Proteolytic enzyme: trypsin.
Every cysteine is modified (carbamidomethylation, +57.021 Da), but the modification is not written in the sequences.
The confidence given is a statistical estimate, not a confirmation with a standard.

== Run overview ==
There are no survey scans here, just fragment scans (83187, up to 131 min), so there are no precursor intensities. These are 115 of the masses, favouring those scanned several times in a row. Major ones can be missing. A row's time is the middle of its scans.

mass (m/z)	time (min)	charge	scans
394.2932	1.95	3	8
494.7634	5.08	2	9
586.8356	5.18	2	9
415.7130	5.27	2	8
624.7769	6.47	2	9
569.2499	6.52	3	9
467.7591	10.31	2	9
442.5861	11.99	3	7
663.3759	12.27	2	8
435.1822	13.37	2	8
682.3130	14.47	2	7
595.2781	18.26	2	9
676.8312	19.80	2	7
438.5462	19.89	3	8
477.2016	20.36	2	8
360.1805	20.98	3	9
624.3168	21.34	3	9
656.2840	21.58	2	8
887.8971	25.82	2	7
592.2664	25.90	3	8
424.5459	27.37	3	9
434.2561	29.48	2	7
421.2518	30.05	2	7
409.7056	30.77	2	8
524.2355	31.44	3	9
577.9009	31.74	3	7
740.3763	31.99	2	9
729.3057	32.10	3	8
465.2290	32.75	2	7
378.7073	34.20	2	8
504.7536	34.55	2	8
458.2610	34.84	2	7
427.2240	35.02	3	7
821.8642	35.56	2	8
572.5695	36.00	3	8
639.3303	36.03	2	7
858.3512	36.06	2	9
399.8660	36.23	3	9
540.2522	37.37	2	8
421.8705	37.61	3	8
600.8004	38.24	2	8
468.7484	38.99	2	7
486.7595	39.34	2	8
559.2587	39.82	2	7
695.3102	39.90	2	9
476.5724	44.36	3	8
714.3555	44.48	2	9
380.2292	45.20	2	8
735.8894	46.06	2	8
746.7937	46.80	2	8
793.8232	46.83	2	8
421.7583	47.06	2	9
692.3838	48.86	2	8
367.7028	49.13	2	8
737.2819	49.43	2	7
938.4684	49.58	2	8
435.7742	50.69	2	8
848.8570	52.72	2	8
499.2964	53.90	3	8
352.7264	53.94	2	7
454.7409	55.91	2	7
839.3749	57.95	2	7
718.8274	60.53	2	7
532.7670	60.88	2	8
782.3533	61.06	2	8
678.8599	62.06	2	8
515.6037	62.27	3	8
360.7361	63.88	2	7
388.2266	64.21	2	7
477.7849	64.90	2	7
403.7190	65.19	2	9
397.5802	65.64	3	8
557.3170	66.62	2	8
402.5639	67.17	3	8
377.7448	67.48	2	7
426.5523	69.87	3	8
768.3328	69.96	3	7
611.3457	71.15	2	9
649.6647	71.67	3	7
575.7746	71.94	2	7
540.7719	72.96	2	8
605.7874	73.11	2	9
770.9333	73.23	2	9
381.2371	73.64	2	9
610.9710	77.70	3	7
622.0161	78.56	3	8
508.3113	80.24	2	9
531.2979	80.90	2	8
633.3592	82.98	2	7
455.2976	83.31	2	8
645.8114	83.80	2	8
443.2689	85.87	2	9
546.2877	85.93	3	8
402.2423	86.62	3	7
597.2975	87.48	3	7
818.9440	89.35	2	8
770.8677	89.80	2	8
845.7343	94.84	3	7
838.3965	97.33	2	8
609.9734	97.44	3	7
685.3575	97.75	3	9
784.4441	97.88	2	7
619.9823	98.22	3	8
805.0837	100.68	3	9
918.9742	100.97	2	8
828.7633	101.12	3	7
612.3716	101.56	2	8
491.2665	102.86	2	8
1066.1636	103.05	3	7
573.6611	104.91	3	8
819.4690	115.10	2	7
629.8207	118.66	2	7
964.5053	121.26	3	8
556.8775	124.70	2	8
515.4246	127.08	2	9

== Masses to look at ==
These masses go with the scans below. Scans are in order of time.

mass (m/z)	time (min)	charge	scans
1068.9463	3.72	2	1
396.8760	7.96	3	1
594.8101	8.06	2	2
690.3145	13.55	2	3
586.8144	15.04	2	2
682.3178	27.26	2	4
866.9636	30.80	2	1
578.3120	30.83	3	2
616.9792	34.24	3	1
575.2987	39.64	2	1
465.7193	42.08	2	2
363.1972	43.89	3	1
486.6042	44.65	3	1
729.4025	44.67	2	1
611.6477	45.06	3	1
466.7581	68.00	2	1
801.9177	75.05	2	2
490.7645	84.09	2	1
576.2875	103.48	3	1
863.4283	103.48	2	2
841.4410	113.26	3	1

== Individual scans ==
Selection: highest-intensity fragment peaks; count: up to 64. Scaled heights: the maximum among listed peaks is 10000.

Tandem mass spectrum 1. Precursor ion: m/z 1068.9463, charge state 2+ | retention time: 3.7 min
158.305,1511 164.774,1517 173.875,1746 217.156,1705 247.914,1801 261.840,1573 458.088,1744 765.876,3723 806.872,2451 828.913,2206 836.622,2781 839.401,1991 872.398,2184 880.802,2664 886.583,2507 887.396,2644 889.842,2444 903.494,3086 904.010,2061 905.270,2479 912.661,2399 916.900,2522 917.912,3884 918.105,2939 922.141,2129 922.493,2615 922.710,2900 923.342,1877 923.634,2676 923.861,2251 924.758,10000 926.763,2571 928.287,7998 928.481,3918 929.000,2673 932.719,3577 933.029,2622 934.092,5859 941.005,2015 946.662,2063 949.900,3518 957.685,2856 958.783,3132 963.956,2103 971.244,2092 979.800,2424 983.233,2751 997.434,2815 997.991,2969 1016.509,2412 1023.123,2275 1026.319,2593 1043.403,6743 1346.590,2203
Top candidate: none found

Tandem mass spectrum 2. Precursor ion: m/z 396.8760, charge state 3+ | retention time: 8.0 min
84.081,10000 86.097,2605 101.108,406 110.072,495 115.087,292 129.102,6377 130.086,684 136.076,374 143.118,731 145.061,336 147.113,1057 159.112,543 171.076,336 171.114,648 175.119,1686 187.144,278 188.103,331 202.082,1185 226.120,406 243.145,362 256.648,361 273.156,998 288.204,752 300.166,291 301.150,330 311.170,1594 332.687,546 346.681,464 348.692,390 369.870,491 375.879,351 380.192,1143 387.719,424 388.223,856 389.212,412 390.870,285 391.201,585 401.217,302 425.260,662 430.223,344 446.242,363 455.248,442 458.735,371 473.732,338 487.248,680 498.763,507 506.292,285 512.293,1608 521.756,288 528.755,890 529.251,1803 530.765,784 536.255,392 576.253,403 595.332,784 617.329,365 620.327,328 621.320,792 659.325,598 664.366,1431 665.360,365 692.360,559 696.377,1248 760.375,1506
Top candidate: KSGGVTM(ox)SHLR - 99%
Fragment assignments: y1 175.119, y2 288.204, y3 425.260, y4 512.293, y4++ 256.648, y5 659.325, y6 760.375, y7++ 430.223, y8++ 458.735, y9++ 487.248, y10++ 530.765, b3 273.156, y5-CH4SO 595.332, y6-CH4SO 696.377, y9-CH4SO++ 455.248, y10-CH4SO++ 498.763, y10-H2O++ 521.756, a1 101.108, parent-H2O+++ 390.870, parent-NH3+++ 391.201, int(SGG) 202.082, int(SGGV) 301.150, immonium K-NH3 84.081, immonium L/I 86.097, immonium H 110.072

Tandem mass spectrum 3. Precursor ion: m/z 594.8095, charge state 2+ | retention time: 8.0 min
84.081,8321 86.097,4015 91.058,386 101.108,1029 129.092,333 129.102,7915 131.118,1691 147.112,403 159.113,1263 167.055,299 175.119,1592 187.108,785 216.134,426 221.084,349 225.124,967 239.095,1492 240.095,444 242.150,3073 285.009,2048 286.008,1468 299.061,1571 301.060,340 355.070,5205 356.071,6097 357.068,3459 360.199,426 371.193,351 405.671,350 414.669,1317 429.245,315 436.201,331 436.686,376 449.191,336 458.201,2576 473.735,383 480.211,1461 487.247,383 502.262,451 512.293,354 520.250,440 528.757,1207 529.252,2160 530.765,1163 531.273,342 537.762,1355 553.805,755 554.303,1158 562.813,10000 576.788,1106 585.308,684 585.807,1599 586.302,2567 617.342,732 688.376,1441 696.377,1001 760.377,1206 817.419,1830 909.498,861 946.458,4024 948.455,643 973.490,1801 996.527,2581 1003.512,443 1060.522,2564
The same neutral mass as scan 2, at another charge and at about the same time. Shared peaks include scan 2's y1, y4, y6, y9++ and y10++.
Top candidate: KSGGVTM(ox)SHLR - 99%
Fragment assignments: y1 175.119, y4 512.293, y6 760.377, y9 973.490, y9++ 487.247, y10 1060.522, y10++ 530.765, b2 216.134, b5 429.245, y6-CH4SO 696.377, y10-CH4SO 996.527, a1 101.108, parent-CH4SO++ 562.813, parent-H2O++ 585.807, parent-NH3++ 586.302, immonium K-NH3 84.081, immonium L/I 86.097

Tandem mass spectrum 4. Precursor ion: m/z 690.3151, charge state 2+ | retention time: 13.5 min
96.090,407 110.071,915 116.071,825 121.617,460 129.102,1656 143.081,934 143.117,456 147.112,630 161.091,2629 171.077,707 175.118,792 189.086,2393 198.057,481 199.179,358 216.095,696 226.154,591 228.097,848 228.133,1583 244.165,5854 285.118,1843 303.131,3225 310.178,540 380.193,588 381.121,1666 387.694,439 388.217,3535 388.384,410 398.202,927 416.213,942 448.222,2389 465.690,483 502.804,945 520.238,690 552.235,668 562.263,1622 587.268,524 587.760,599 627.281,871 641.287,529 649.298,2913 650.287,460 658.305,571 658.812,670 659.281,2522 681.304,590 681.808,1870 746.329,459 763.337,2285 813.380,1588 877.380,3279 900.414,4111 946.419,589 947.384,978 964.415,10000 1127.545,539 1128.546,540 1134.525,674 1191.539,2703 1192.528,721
Top candidate: STGGLSNNSNGM(ox)PK - 99%
Fragment assignments: y1 147.112, y2 244.165, y4 448.222, y5 562.263, y6 649.298, y7 763.337, y8 877.380, y9 964.415, y11 1134.525, y12 1191.539, b2 189.086, b4 303.131, b5 416.213, y1-H2O 129.102, y2-H2O 226.154, y8-CH4SO 813.380, y9-CH4SO 900.414, y9-NH3 947.384, y12-CH4SO 1127.545, y12-H2O++ 587.268, y12-NH3++ 587.760, b2-H2O 171.077, b3-H2O 228.097, b4-H2O 285.118, b5-H2O 398.202, a2 161.091, a5 388.217, parent-H2O++ 681.304, parent-NH3++ 681.808, int(GGL) 228.133, y12-CH4SO iso1 1128.546

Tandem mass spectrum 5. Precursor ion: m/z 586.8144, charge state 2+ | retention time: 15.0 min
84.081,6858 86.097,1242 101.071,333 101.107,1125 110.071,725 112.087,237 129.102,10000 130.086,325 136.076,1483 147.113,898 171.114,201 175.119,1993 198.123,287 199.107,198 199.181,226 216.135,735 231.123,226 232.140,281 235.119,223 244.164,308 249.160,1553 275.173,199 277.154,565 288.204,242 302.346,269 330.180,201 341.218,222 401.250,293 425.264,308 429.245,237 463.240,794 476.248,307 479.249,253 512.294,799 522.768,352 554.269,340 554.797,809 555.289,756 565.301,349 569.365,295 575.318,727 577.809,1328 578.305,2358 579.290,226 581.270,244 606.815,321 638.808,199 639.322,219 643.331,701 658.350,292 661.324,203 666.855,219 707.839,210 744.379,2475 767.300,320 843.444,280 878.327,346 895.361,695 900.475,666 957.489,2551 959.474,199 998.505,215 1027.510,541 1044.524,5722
Relative to scan 3, the neutral mass is about 15.99 Da lighter. The peaks in common include scan 3's b2, b5, y1 and y4. Moved by the same mass, divided by the ion's charge: that scan's y6 to 744.379, y9 to 957.489, y9++ to 479.249, y10 to 1044.524, y10++ to 522.768.
Top candidate: KSGGVTMSHLR - 99%
Fragment assignments: y1 175.119, y2 288.204, y3 425.264, y4 512.294, y5 643.331, y6 744.379, y7 843.444, y8 900.475, y9 957.489, y9++ 479.249, y10 1044.524, y10++ 522.768, b2 216.135, b4 330.180, b5 429.245, b7 661.324, b10 998.505, y10-NH3 1027.510, b2-H2O 198.123, b2-NH3 199.107, a1 101.107, a5 401.250, parent-H2O++ 577.809, parent-NH3++ 578.305, immonium K-NH3 84.081, immonium L/I 86.097, immonium H 110.071, immonium R-NH3 112.087

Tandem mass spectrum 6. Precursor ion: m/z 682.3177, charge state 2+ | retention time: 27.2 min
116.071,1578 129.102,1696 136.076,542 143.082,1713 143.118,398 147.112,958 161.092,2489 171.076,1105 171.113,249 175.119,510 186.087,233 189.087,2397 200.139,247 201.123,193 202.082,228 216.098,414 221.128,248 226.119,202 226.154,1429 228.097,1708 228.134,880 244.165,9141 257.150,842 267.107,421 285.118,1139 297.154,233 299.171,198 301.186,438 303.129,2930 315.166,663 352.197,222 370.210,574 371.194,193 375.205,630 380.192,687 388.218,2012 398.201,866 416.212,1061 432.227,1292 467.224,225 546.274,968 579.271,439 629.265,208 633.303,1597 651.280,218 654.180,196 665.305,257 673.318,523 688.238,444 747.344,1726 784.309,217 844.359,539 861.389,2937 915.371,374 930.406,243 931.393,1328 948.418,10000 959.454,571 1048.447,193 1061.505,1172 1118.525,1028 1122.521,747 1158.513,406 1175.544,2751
Compared with scan 4, the neutral mass is about 15.99 Da lighter. The peaks in common include that scan's b2, b4, b5, y1 and y2. Moved by the same mass: scan 4's y4 to 432.227, y5 to 546.274, y6 to 633.303, y7 to 747.344, y8 to 861.389.
Top candidate: STGGLSNNSNGMPK - 99%
Fragment assignments: y1 147.112, y2 244.165, y3 375.205, y4 432.227, y5 546.274, y6 633.303, y7 747.344, y8 861.389, y9 948.418, y10 1061.505, y11 1118.525, y12 1175.544, b2 189.087, b4 303.129, b5 416.212, y1-H2O 129.102, y2-H2O 226.154, y8-NH3 844.359, y9-H2O 930.406, y9-NH3 931.393, y12-NH3 1158.513, y12-H2O++ 579.271, b2-H2O 171.076, b3-H2O 228.097, b4-H2O 285.118, b5-H2O 398.201, b10-NH3 915.371, a2 161.092, a5 388.218, int(GL-CO) 143.118, int(GL) 171.113, int(LS) 201.123, int(SN) 202.082, int(TGG) 216.098, int(GGL) 228.134, int(LSN-H2O) 297.154, int(LSN) 315.166

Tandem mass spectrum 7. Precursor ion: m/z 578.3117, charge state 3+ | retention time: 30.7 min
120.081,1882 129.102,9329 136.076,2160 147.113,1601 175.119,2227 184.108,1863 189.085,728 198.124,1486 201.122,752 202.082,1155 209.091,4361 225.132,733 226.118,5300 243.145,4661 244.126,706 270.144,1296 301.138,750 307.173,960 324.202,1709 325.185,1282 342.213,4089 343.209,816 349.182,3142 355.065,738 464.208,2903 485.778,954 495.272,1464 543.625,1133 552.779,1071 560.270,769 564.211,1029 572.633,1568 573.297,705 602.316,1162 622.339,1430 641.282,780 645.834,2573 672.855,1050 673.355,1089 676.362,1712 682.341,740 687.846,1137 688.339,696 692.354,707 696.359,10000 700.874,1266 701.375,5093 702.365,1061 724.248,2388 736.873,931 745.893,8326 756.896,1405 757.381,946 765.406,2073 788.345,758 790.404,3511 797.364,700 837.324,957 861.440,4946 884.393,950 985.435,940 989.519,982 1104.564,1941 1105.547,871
Top candidate: NKVTSVDKANVLDSSR - 99%
Fragment assignments: y1 175.119, y3 349.182, y4 464.208, y6 676.362, y7 790.404, y8 861.440, y9++ 495.272, y10 1104.564, y10++ 552.779, y11++ 602.316, y12++ 645.834, y13++ 696.359, y14++ 745.893, b2 243.145, b3 342.213, y5-NH3 560.270, y13-NH3++ 687.846, b2-H2O 225.132, b2-NH3 226.118, b3-H2O 324.202, b3-NH3 325.185, parent-NH3+++ 572.633, int(TS) 189.085, int(VT) 201.122, int(DK) 244.126

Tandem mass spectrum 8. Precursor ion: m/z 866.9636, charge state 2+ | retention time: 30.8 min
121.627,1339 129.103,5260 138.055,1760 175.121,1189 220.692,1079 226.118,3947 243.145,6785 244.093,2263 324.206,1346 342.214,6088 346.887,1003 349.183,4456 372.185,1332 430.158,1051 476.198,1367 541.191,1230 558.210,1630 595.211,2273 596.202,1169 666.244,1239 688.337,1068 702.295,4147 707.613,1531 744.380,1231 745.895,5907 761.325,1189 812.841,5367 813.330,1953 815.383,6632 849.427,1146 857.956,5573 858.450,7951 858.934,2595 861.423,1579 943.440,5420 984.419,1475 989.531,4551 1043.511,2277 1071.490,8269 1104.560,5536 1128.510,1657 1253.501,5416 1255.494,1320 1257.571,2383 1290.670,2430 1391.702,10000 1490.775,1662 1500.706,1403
Same neutral mass as scan 7, in a different charge state and at about the same time. Recurring here: that scan's b2, b3, y1, y3, y10 and y14++.
Top candidate: NKVTSVDKANVLDSSR - 90%
Fragment assignments: y1 175.121, y3 349.183, y9 989.531, y10 1104.560, y12 1290.670, y13 1391.702, y14 1490.775, y14++ 745.895, b2 243.145, b3 342.214, b7 744.380, b2-NH3 226.118, b3-H2O 324.206, parent-H2O++ 857.956, parent-NH3++ 858.450

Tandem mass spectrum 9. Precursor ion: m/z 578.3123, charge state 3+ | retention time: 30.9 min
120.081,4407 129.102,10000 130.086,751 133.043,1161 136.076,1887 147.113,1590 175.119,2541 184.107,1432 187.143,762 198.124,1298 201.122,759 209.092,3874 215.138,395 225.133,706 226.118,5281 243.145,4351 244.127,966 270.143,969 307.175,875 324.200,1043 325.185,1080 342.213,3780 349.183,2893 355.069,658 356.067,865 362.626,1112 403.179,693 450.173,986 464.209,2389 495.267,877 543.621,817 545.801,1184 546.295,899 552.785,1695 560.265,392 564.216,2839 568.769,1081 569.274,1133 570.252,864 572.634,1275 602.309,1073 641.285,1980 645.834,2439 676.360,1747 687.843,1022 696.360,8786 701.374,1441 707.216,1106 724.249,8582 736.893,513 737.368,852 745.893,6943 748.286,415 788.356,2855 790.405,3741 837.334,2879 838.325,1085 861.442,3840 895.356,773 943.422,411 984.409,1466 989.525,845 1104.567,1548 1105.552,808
The same precursor as scan 7 and at about the same time. The peaks in common include scan 7's y7, y8, y9++, y10, y10++, y12++, y13++ and y14++.
Top candidate: NKVTSVDKANVLDSSR - 99%
Fragment assignments: y1 175.119, y3 349.183, y4 464.209, y6 676.360, y7 790.405, y8 861.442, y9++ 495.267, y10 1104.567, y10++ 552.785, y12++ 645.834, y13++ 696.360, y14++ 745.893, b2 243.145, b3 342.213, y5-NH3 560.265, y13-NH3++ 687.843, y14-H2O++ 736.893, b2-H2O 225.133, b2-NH3 226.118, b3-H2O 324.200, b3-NH3 325.185, parent-NH3+++ 572.634, int(VT) 201.122, int(DK) 244.127, int(TSVD) 403.179

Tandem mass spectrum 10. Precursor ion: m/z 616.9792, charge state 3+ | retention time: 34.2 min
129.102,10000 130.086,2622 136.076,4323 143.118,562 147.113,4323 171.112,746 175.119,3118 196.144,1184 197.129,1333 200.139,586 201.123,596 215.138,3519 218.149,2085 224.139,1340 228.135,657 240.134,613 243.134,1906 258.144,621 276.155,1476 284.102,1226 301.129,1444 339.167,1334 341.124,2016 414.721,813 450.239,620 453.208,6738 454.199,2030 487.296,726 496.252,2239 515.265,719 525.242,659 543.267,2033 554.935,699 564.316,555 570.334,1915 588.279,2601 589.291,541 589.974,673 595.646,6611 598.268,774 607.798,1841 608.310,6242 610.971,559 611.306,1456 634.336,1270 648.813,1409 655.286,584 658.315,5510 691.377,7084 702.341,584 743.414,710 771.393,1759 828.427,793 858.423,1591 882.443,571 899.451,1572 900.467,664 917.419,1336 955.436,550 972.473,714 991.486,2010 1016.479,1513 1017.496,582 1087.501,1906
Top candidate: RTEGVDLSNDKM(ox)ALQR - 99%
Fragment assignments: y1 175.119, y4 487.296, y5 634.336, y8 991.486, y8++ 496.252, b6 658.315, b7 771.393, b8 858.423, b9 972.473, b10 1087.501, b11++ 608.310, y5-CH4SO 570.334, b9-NH3 955.436, parent-CH4SO+++ 595.646, parent-H2O+++ 610.971, parent-NH3+++ 611.306

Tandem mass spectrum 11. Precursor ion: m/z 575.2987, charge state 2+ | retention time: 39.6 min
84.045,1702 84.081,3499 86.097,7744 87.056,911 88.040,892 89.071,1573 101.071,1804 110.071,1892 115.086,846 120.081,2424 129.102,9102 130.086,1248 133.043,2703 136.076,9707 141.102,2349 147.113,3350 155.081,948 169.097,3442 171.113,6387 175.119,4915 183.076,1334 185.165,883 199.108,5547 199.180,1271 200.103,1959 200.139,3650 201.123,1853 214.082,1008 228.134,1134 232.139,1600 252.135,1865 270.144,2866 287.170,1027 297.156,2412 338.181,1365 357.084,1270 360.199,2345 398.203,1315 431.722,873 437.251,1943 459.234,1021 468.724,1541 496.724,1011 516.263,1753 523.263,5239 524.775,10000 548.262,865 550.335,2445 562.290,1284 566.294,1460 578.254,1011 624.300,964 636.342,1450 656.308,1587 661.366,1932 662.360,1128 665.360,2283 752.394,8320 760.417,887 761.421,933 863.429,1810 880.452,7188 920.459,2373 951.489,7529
Top candidate: TPAQSDIVYR - 99%
Fragment assignments: y1 175.119, y2 338.181, y3 437.251, y4 550.335, y5 665.360, y6 752.394, y7 880.452, y8 951.489, y9++ 524.775, b2 199.108, b3 270.144, b4 398.203, y7-NH3 863.429, y7-H2O++ 431.722, y9-NH3++ 516.263, b3-H2O 252.135, a2 171.113, parent-H2O++ 566.294, int(PA-CO) 141.102, int(PA) 169.097, int(AQ) 200.103, int(PAQ) 297.156, immonium Q-NH3 84.045, immonium L/I 86.097, immonium D 88.040, immonium Q 101.071, immonium Y 136.076

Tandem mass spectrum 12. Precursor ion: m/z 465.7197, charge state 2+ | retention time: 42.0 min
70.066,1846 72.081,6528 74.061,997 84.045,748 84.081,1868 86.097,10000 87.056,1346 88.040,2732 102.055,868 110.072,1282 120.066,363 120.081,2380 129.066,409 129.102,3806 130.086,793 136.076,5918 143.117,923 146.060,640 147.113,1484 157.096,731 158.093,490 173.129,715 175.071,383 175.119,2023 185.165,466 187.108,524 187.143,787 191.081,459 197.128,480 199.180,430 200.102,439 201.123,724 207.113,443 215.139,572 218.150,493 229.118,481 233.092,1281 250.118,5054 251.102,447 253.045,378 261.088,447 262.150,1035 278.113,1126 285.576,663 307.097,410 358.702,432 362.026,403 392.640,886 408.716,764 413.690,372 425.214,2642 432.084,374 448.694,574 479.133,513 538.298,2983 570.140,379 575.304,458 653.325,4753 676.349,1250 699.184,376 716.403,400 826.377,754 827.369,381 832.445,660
Top candidate: NYDIYSR - 95%
Fragment assignments: y1 175.119, y2 262.150, y3 425.214, y4 538.298, y5 653.325, b2 278.113, y1-NH3 158.093, b2-NH3 261.088, a1 87.056, a2 250.118, int(DI-CO) 201.123, int(DI) 229.118, int(YS-H2O) 233.092, int(YS) 251.102, immonium L/I 86.097, immonium D 88.040, immonium Y 136.076

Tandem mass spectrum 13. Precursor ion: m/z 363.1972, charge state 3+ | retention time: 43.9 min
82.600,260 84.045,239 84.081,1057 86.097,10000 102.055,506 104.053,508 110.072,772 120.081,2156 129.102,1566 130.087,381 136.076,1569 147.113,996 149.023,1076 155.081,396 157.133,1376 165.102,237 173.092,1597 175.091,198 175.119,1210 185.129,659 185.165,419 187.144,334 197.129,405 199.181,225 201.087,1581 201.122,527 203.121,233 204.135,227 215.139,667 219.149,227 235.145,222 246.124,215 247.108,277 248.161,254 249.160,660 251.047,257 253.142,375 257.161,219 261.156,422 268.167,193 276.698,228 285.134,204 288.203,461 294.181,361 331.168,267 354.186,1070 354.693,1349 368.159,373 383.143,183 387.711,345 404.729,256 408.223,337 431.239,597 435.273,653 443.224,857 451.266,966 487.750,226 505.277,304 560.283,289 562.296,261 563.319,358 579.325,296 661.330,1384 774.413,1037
Top candidate: IAELTEHFK - 99%
Fragment assignments: y1 147.113, y2 294.181, y3 431.239, y4 560.283, y5 661.330, y5++ 331.168, y6 774.413, y6++ 387.711, y8++ 487.750, b2 185.129, y1-H2O 129.102, y1-NH3 130.087, y7-H2O++ 443.224, a2 157.133, int(AE-CO) 173.092, int(LT-CO) 187.144, int(LT-H2O) 197.129, int(AE) 201.087, int(LT) 215.139, int(HF) 285.134, immonium E-H2O 84.045, immonium K-NH3 84.081, immonium L/I 86.097, immonium E 102.055, immonium H 110.072, immonium F 120.081

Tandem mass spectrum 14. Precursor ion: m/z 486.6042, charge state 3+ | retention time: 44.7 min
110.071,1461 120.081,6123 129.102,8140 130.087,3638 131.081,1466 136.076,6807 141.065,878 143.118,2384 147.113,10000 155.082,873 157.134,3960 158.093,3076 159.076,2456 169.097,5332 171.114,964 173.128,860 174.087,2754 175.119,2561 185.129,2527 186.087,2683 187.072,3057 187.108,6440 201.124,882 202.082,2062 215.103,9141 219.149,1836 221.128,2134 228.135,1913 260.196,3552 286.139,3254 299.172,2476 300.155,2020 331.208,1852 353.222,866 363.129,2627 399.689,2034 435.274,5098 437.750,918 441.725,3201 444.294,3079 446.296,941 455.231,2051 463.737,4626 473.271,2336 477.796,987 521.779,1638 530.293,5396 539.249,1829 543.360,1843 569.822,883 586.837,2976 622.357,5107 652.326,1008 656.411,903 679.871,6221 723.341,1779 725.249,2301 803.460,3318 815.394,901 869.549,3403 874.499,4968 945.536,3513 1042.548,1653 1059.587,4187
Top candidate: VDALNAANDKSVIK - 99%
Fragment assignments: y1 147.113, y2 260.196, y4 446.296, y7 803.460, y8 874.499, y8++ 437.750, y9 945.536, y9++ 473.271, y10 1059.587, y10++ 530.293, y11++ 586.837, y12++ 622.357, y13++ 679.871, b2 215.103, b3 286.139, y1-H2O 129.102, y1-NH3 130.087, y10-NH3 1042.548, y10-NH3++ 521.779, a2 187.108, int(AL-CO) 157.134, int(NA-CO) 158.093, int(DA-CO) 159.076, int(AL) 185.129, int(NA) 186.087, int(DA) 187.072, int(LN) 228.135, int(ALN) 299.172, int(DAL) 300.155

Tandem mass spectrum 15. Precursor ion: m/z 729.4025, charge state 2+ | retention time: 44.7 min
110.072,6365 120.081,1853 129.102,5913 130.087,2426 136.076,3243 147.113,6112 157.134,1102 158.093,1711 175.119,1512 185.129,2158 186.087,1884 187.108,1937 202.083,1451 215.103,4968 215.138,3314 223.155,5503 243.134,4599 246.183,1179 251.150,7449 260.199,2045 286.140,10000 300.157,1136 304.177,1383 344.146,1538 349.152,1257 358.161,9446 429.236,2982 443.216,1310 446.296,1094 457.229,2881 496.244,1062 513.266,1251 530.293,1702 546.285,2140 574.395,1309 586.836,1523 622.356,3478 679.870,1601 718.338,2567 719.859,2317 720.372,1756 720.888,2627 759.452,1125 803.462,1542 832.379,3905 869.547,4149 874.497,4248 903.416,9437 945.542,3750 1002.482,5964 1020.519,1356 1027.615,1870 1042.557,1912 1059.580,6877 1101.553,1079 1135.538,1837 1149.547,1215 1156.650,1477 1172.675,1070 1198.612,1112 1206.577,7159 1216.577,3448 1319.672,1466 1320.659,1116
Same neutral mass as scan 14, at another charge and at about the same time. Shared peaks include that scan's y7, y8, y9, y10, y10++, y11++, y12++ and y13++.
Top candidate: VDALNAANDKSVIK - 99%
Fragment assignments: y1 147.113, y2 260.199, y4 446.296, y5 574.395, y7 803.462, y8 874.497, y9 945.542, y10 1059.580, y10++ 530.293, y11 1172.675, y11++ 586.836, y12++ 622.356, y13++ 679.870, b2 215.103, b3 286.140, b5 513.266, b12 1198.612, y1-H2O 129.102, y1-NH3 130.087, y8-NH3++ 429.236, y10-NH3 1042.557, b5-NH3 496.244, a2 187.108, parent-NH3++ 720.888, int(DAL) 300.157

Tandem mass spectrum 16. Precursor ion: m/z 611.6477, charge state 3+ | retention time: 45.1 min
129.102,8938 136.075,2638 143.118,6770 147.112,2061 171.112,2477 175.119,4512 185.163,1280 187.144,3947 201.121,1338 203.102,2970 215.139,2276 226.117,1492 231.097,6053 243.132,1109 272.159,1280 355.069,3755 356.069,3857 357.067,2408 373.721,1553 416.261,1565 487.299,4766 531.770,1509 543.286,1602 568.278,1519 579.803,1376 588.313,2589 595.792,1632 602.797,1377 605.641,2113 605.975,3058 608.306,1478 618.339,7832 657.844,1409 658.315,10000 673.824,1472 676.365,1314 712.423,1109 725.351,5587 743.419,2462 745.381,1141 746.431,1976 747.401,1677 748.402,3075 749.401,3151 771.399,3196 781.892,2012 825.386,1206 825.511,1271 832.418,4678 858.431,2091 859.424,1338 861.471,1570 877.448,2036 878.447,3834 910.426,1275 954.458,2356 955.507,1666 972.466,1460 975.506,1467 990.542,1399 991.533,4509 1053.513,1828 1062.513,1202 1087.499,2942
Compared with scan 10, this peptide measures about 15.99 Da lighter. The peaks in common include that scan's b6, b7, b8, b9, b10, b11++, y1 and y4. Moved by the same mass: scan 10's y5 to 618.339, y8 to 975.506.
Top candidate: RTEGVDLSNDKMALQR - 99%
Fragment assignments: y1 175.119, y3 416.261, y4 487.299, y5 618.339, y6 746.431, y6++ 373.721, y8 975.506, y9++ 531.770, y10++ 588.313, b5 543.286, b6 658.315, b7 771.399, b8 858.431, b9 972.466, b10 1087.499, b11++ 608.306, b12++ 673.824, y10-NH3++ 579.803, b9-H2O 954.458, parent-H2O+++ 605.641, parent-NH3+++ 605.975

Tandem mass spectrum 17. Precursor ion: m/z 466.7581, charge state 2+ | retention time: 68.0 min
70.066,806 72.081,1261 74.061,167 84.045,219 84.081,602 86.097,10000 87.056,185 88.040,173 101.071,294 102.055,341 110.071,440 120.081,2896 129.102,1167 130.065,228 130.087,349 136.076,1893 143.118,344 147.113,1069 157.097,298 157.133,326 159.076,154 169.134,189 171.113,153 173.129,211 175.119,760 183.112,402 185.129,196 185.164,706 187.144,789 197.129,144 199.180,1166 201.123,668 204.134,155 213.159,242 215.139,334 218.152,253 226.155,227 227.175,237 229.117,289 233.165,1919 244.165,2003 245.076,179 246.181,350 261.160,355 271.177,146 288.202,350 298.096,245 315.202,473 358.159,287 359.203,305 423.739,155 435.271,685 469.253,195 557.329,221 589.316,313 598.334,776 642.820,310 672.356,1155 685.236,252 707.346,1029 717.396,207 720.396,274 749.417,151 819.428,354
Top candidate: LFDEIAPK - 99%
Fragment assignments: y1 147.113, y2 244.165, y3 315.202, y5 557.329, y6 672.356, y7 819.428, b2 261.160, y1-H2O 129.102, y1-NH3 130.087, y2-H2O 226.155, a2 233.165, int(IA-CO) 157.133, int(IA) 185.129, int(DE) 245.076, int(DEI) 358.159, immonium P 70.066, immonium E-H2O 84.045, immonium K-NH3 84.081, immonium L/I 86.097, immonium D 88.040, immonium E 102.055, immonium F 120.081

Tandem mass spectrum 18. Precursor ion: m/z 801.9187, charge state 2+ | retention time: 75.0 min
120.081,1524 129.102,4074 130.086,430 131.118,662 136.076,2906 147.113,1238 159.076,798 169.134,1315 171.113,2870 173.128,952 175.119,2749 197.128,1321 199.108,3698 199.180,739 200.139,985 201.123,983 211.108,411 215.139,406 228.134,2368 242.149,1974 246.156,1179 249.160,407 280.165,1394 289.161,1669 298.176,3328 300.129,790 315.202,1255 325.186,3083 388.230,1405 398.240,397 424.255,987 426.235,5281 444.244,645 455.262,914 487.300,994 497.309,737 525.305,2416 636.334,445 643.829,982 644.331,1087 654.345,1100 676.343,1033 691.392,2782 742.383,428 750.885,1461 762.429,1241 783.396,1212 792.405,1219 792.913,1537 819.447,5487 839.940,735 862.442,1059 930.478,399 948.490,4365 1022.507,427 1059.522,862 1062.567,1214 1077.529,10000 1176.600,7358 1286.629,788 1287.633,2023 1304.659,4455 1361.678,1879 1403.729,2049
Top candidate: IQNGQISSVALMDAR - 90%
Fragment assignments: y1 175.119, y2 246.156, y6 676.343, y8 862.442, y10 1062.567, y13 1361.678, b2 242.149, parent-H2O++ 792.913

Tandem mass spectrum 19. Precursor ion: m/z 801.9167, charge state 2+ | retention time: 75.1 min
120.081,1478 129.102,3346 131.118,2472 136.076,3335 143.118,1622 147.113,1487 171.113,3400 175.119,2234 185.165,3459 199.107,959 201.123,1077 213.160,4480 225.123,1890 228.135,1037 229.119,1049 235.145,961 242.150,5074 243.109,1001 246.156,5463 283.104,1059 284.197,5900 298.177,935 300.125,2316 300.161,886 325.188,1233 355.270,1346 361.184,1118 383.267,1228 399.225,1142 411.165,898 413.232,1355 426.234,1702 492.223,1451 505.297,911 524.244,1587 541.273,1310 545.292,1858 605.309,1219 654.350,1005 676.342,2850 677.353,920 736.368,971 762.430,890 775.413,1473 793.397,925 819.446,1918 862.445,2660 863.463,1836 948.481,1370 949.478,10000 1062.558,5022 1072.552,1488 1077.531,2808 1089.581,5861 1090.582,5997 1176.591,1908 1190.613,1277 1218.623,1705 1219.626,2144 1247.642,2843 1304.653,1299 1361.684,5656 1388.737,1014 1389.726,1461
The same precursor as scan 18 and at about the same time. Recurring here: scan 18's b2, y1, y2, y6, y8, y10 and y13.
Top candidate: IQNGQISSVALMDAR - 99%
Fragment assignments: y1 175.119, y2 246.156, y3 361.184, y4 492.223, y5 605.309, y6 676.342, y7 775.413, y8 862.445, y9 949.478, y10 1062.558, y11 1190.613, y12 1247.642, y13 1361.684, b2 242.150, b5 541.273, b6 654.350, y14-H2O++ 736.368, b2-NH3 225.123, b5-NH3 524.244, parent-NH3++ 793.397
Apparently also in the isolation window: IVAVEPETSAVLSTGK, charge 2, m/z 800.94; its peaks: y1 147.113, b2 213.160, b3 284.197, b4 383.267, y5 505.297, y8 762.430, y11 1089.581, y12 1218.623

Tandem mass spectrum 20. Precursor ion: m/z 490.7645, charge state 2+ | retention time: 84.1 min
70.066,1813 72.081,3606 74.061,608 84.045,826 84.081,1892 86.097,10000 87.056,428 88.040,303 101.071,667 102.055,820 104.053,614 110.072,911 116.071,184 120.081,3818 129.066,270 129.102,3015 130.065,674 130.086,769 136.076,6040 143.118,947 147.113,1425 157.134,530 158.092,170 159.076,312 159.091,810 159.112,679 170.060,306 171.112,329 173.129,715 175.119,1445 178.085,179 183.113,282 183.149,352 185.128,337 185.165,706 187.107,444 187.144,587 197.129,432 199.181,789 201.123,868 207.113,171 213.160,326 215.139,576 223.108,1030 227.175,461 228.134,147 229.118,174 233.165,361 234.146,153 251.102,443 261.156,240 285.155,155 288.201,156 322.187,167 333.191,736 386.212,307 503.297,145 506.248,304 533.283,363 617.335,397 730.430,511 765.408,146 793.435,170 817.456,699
Top candidate: YSLNGLWK - 99%
Fragment assignments: y1 147.113, y2 333.191, y4 503.297, y5 617.335, y6 730.430, y7 817.456, b2 251.102, y1-H2O 129.102, y1-NH3 130.086, a2 223.108, int(LNG) 285.155, immonium K-NH3 84.081, immonium L/I 86.097, immonium N 87.056, immonium Y 136.076, immonium W 159.091

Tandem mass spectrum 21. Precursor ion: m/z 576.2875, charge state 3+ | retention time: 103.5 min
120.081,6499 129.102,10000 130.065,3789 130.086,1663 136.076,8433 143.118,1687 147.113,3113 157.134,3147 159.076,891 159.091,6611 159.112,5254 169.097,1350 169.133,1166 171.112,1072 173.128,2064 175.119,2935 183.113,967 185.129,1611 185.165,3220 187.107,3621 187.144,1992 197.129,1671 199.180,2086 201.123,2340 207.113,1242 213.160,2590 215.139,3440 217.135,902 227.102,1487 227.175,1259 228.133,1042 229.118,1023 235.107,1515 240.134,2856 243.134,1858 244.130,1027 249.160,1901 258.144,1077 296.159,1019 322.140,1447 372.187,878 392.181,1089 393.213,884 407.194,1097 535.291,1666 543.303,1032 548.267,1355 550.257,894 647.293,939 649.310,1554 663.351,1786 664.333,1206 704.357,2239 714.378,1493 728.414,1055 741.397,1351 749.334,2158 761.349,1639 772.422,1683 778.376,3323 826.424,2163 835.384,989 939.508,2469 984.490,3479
Top candidate: VSAYIDWINEKM(ox)QL as its M+1 isotope - 99%
Fragment assignments: y3 407.194, y4 535.291, y5 664.333, y6 778.376, b2 187.107, b3 258.144, b6 649.310, y2-NH3 243.134, y6-CH4SO 714.378, y6-NH3 761.349, b2-H2O 169.097, b3-H2O 240.134, a2 159.112, int(SAY) 322.140, int(NEK) 372.187, int(YID) 392.181, immonium Y 136.076, immonium W 159.091

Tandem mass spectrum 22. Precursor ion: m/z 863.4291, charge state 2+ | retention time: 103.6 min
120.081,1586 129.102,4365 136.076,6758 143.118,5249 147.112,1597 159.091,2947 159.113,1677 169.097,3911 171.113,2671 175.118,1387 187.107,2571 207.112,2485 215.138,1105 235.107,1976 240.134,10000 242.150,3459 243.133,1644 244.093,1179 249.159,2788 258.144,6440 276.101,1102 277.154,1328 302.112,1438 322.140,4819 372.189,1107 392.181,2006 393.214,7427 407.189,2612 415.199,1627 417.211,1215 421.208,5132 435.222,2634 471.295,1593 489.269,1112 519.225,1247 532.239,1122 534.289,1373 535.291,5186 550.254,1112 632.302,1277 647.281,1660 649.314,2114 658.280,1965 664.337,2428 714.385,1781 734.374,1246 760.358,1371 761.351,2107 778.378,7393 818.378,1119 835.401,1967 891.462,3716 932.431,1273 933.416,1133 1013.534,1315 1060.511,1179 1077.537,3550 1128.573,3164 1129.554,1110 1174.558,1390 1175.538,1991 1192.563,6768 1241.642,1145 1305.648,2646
Top candidate: VSAYIDWINEKM(ox)QL - 99%
Fragment assignments: y3 407.189, y4 535.291, y5 664.337, y6 778.378, y7 891.462, y8 1077.537, y9 1192.563, y10 1305.648, b2 187.107, b3 258.144, b4 421.208, b5 534.289, b6 649.314, b7 835.401, y2-H2O 242.150, y2-NH3 243.133, y4-CH4SO 471.295, y6-H2O 760.358, y6-NH3 761.351, y8-CH4SO 1013.534, y8-NH3 1060.511, y9-CH4SO 1128.573, y9-NH3 1175.538, y10-CH4SO 1241.642, b2-H2O 169.097, b3-H2O 240.134, b10-NH3 1174.558, a2 159.113, a4 393.214, int(AY-CO) 207.112, int(AY) 235.107, int(NE) 244.093, int(YI-CO) 249.159, int(M(ox)Q) 276.101, int(YI) 277.154, int(DW) 302.112, int(SAY) 322.140, int(NEK) 372.189, int(YID) 392.181, int(IDW) 415.199, int(SAYI) 435.222, int(NEKM(ox)) 519.225, immonium Y 136.076, immonium W 159.091

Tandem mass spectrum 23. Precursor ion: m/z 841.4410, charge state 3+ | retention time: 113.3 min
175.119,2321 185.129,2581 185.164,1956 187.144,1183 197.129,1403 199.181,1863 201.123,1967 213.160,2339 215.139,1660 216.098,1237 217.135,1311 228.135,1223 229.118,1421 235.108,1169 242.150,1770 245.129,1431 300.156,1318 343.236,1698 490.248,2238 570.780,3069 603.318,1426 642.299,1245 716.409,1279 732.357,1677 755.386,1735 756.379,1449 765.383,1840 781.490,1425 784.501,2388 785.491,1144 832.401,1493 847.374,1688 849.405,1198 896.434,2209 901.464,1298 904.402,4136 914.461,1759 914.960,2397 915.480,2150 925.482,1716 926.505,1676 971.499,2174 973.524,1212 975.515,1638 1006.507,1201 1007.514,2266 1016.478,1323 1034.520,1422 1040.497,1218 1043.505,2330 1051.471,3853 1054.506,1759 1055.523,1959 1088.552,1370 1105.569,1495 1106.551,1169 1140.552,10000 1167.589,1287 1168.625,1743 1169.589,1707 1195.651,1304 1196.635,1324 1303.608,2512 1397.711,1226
Top candidate: LVLATTTYNAGIYPFMNDFITR as its M+1 isotope - 85%; LVLATTTYN(deam)AGIYPFMNDFITR - 5%
The 1 Da shift has two readings: isotope or deamidation.
Fragment assignments, taking the likeliest candidate: y1 175.119, y6 765.383, y7 896.434, y8 1043.505, y9 1140.552, y9++ 570.780, y10 1303.608, b2 213.160, b11 1105.569, y18-NH3++ 1054.506, b11-NH3 1088.552, a2 185.164, int(AGI) 242.150

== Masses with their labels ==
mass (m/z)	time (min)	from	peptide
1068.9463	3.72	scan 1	not assigned
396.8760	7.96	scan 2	KSGGVTM(ox)SHLR
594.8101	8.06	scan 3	KSGGVTM(ox)SHLR
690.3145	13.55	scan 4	STGGLSNNSNGM(ox)PK
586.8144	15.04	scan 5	KSGGVTMSHLR
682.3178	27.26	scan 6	STGGLSNNSNGMPK
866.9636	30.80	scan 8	NKVTSVDKANVLDSSR
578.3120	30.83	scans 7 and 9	NKVTSVDKANVLDSSR
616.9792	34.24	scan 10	RTEGVDLSNDKM(ox)ALQR
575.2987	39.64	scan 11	TPAQSDIVYR
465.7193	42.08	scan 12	NYDIYSR
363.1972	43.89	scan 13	IAELTEHFK
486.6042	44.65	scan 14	VDALNAANDKSVIK
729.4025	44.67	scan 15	VDALNAANDKSVIK
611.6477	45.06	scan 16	RTEGVDLSNDKMALQR
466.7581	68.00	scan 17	LFDEIAPK
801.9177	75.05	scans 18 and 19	IQNGQISSVALMDAR
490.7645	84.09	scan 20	YSLNGLWK
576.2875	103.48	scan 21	VSAYIDWINEKM(ox)QL as its M+1 isotope
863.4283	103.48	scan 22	VSAYIDWINEKM(ox)QL
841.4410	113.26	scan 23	LVLATTTYNAGIYPFMNDFITR as its M+1 isotope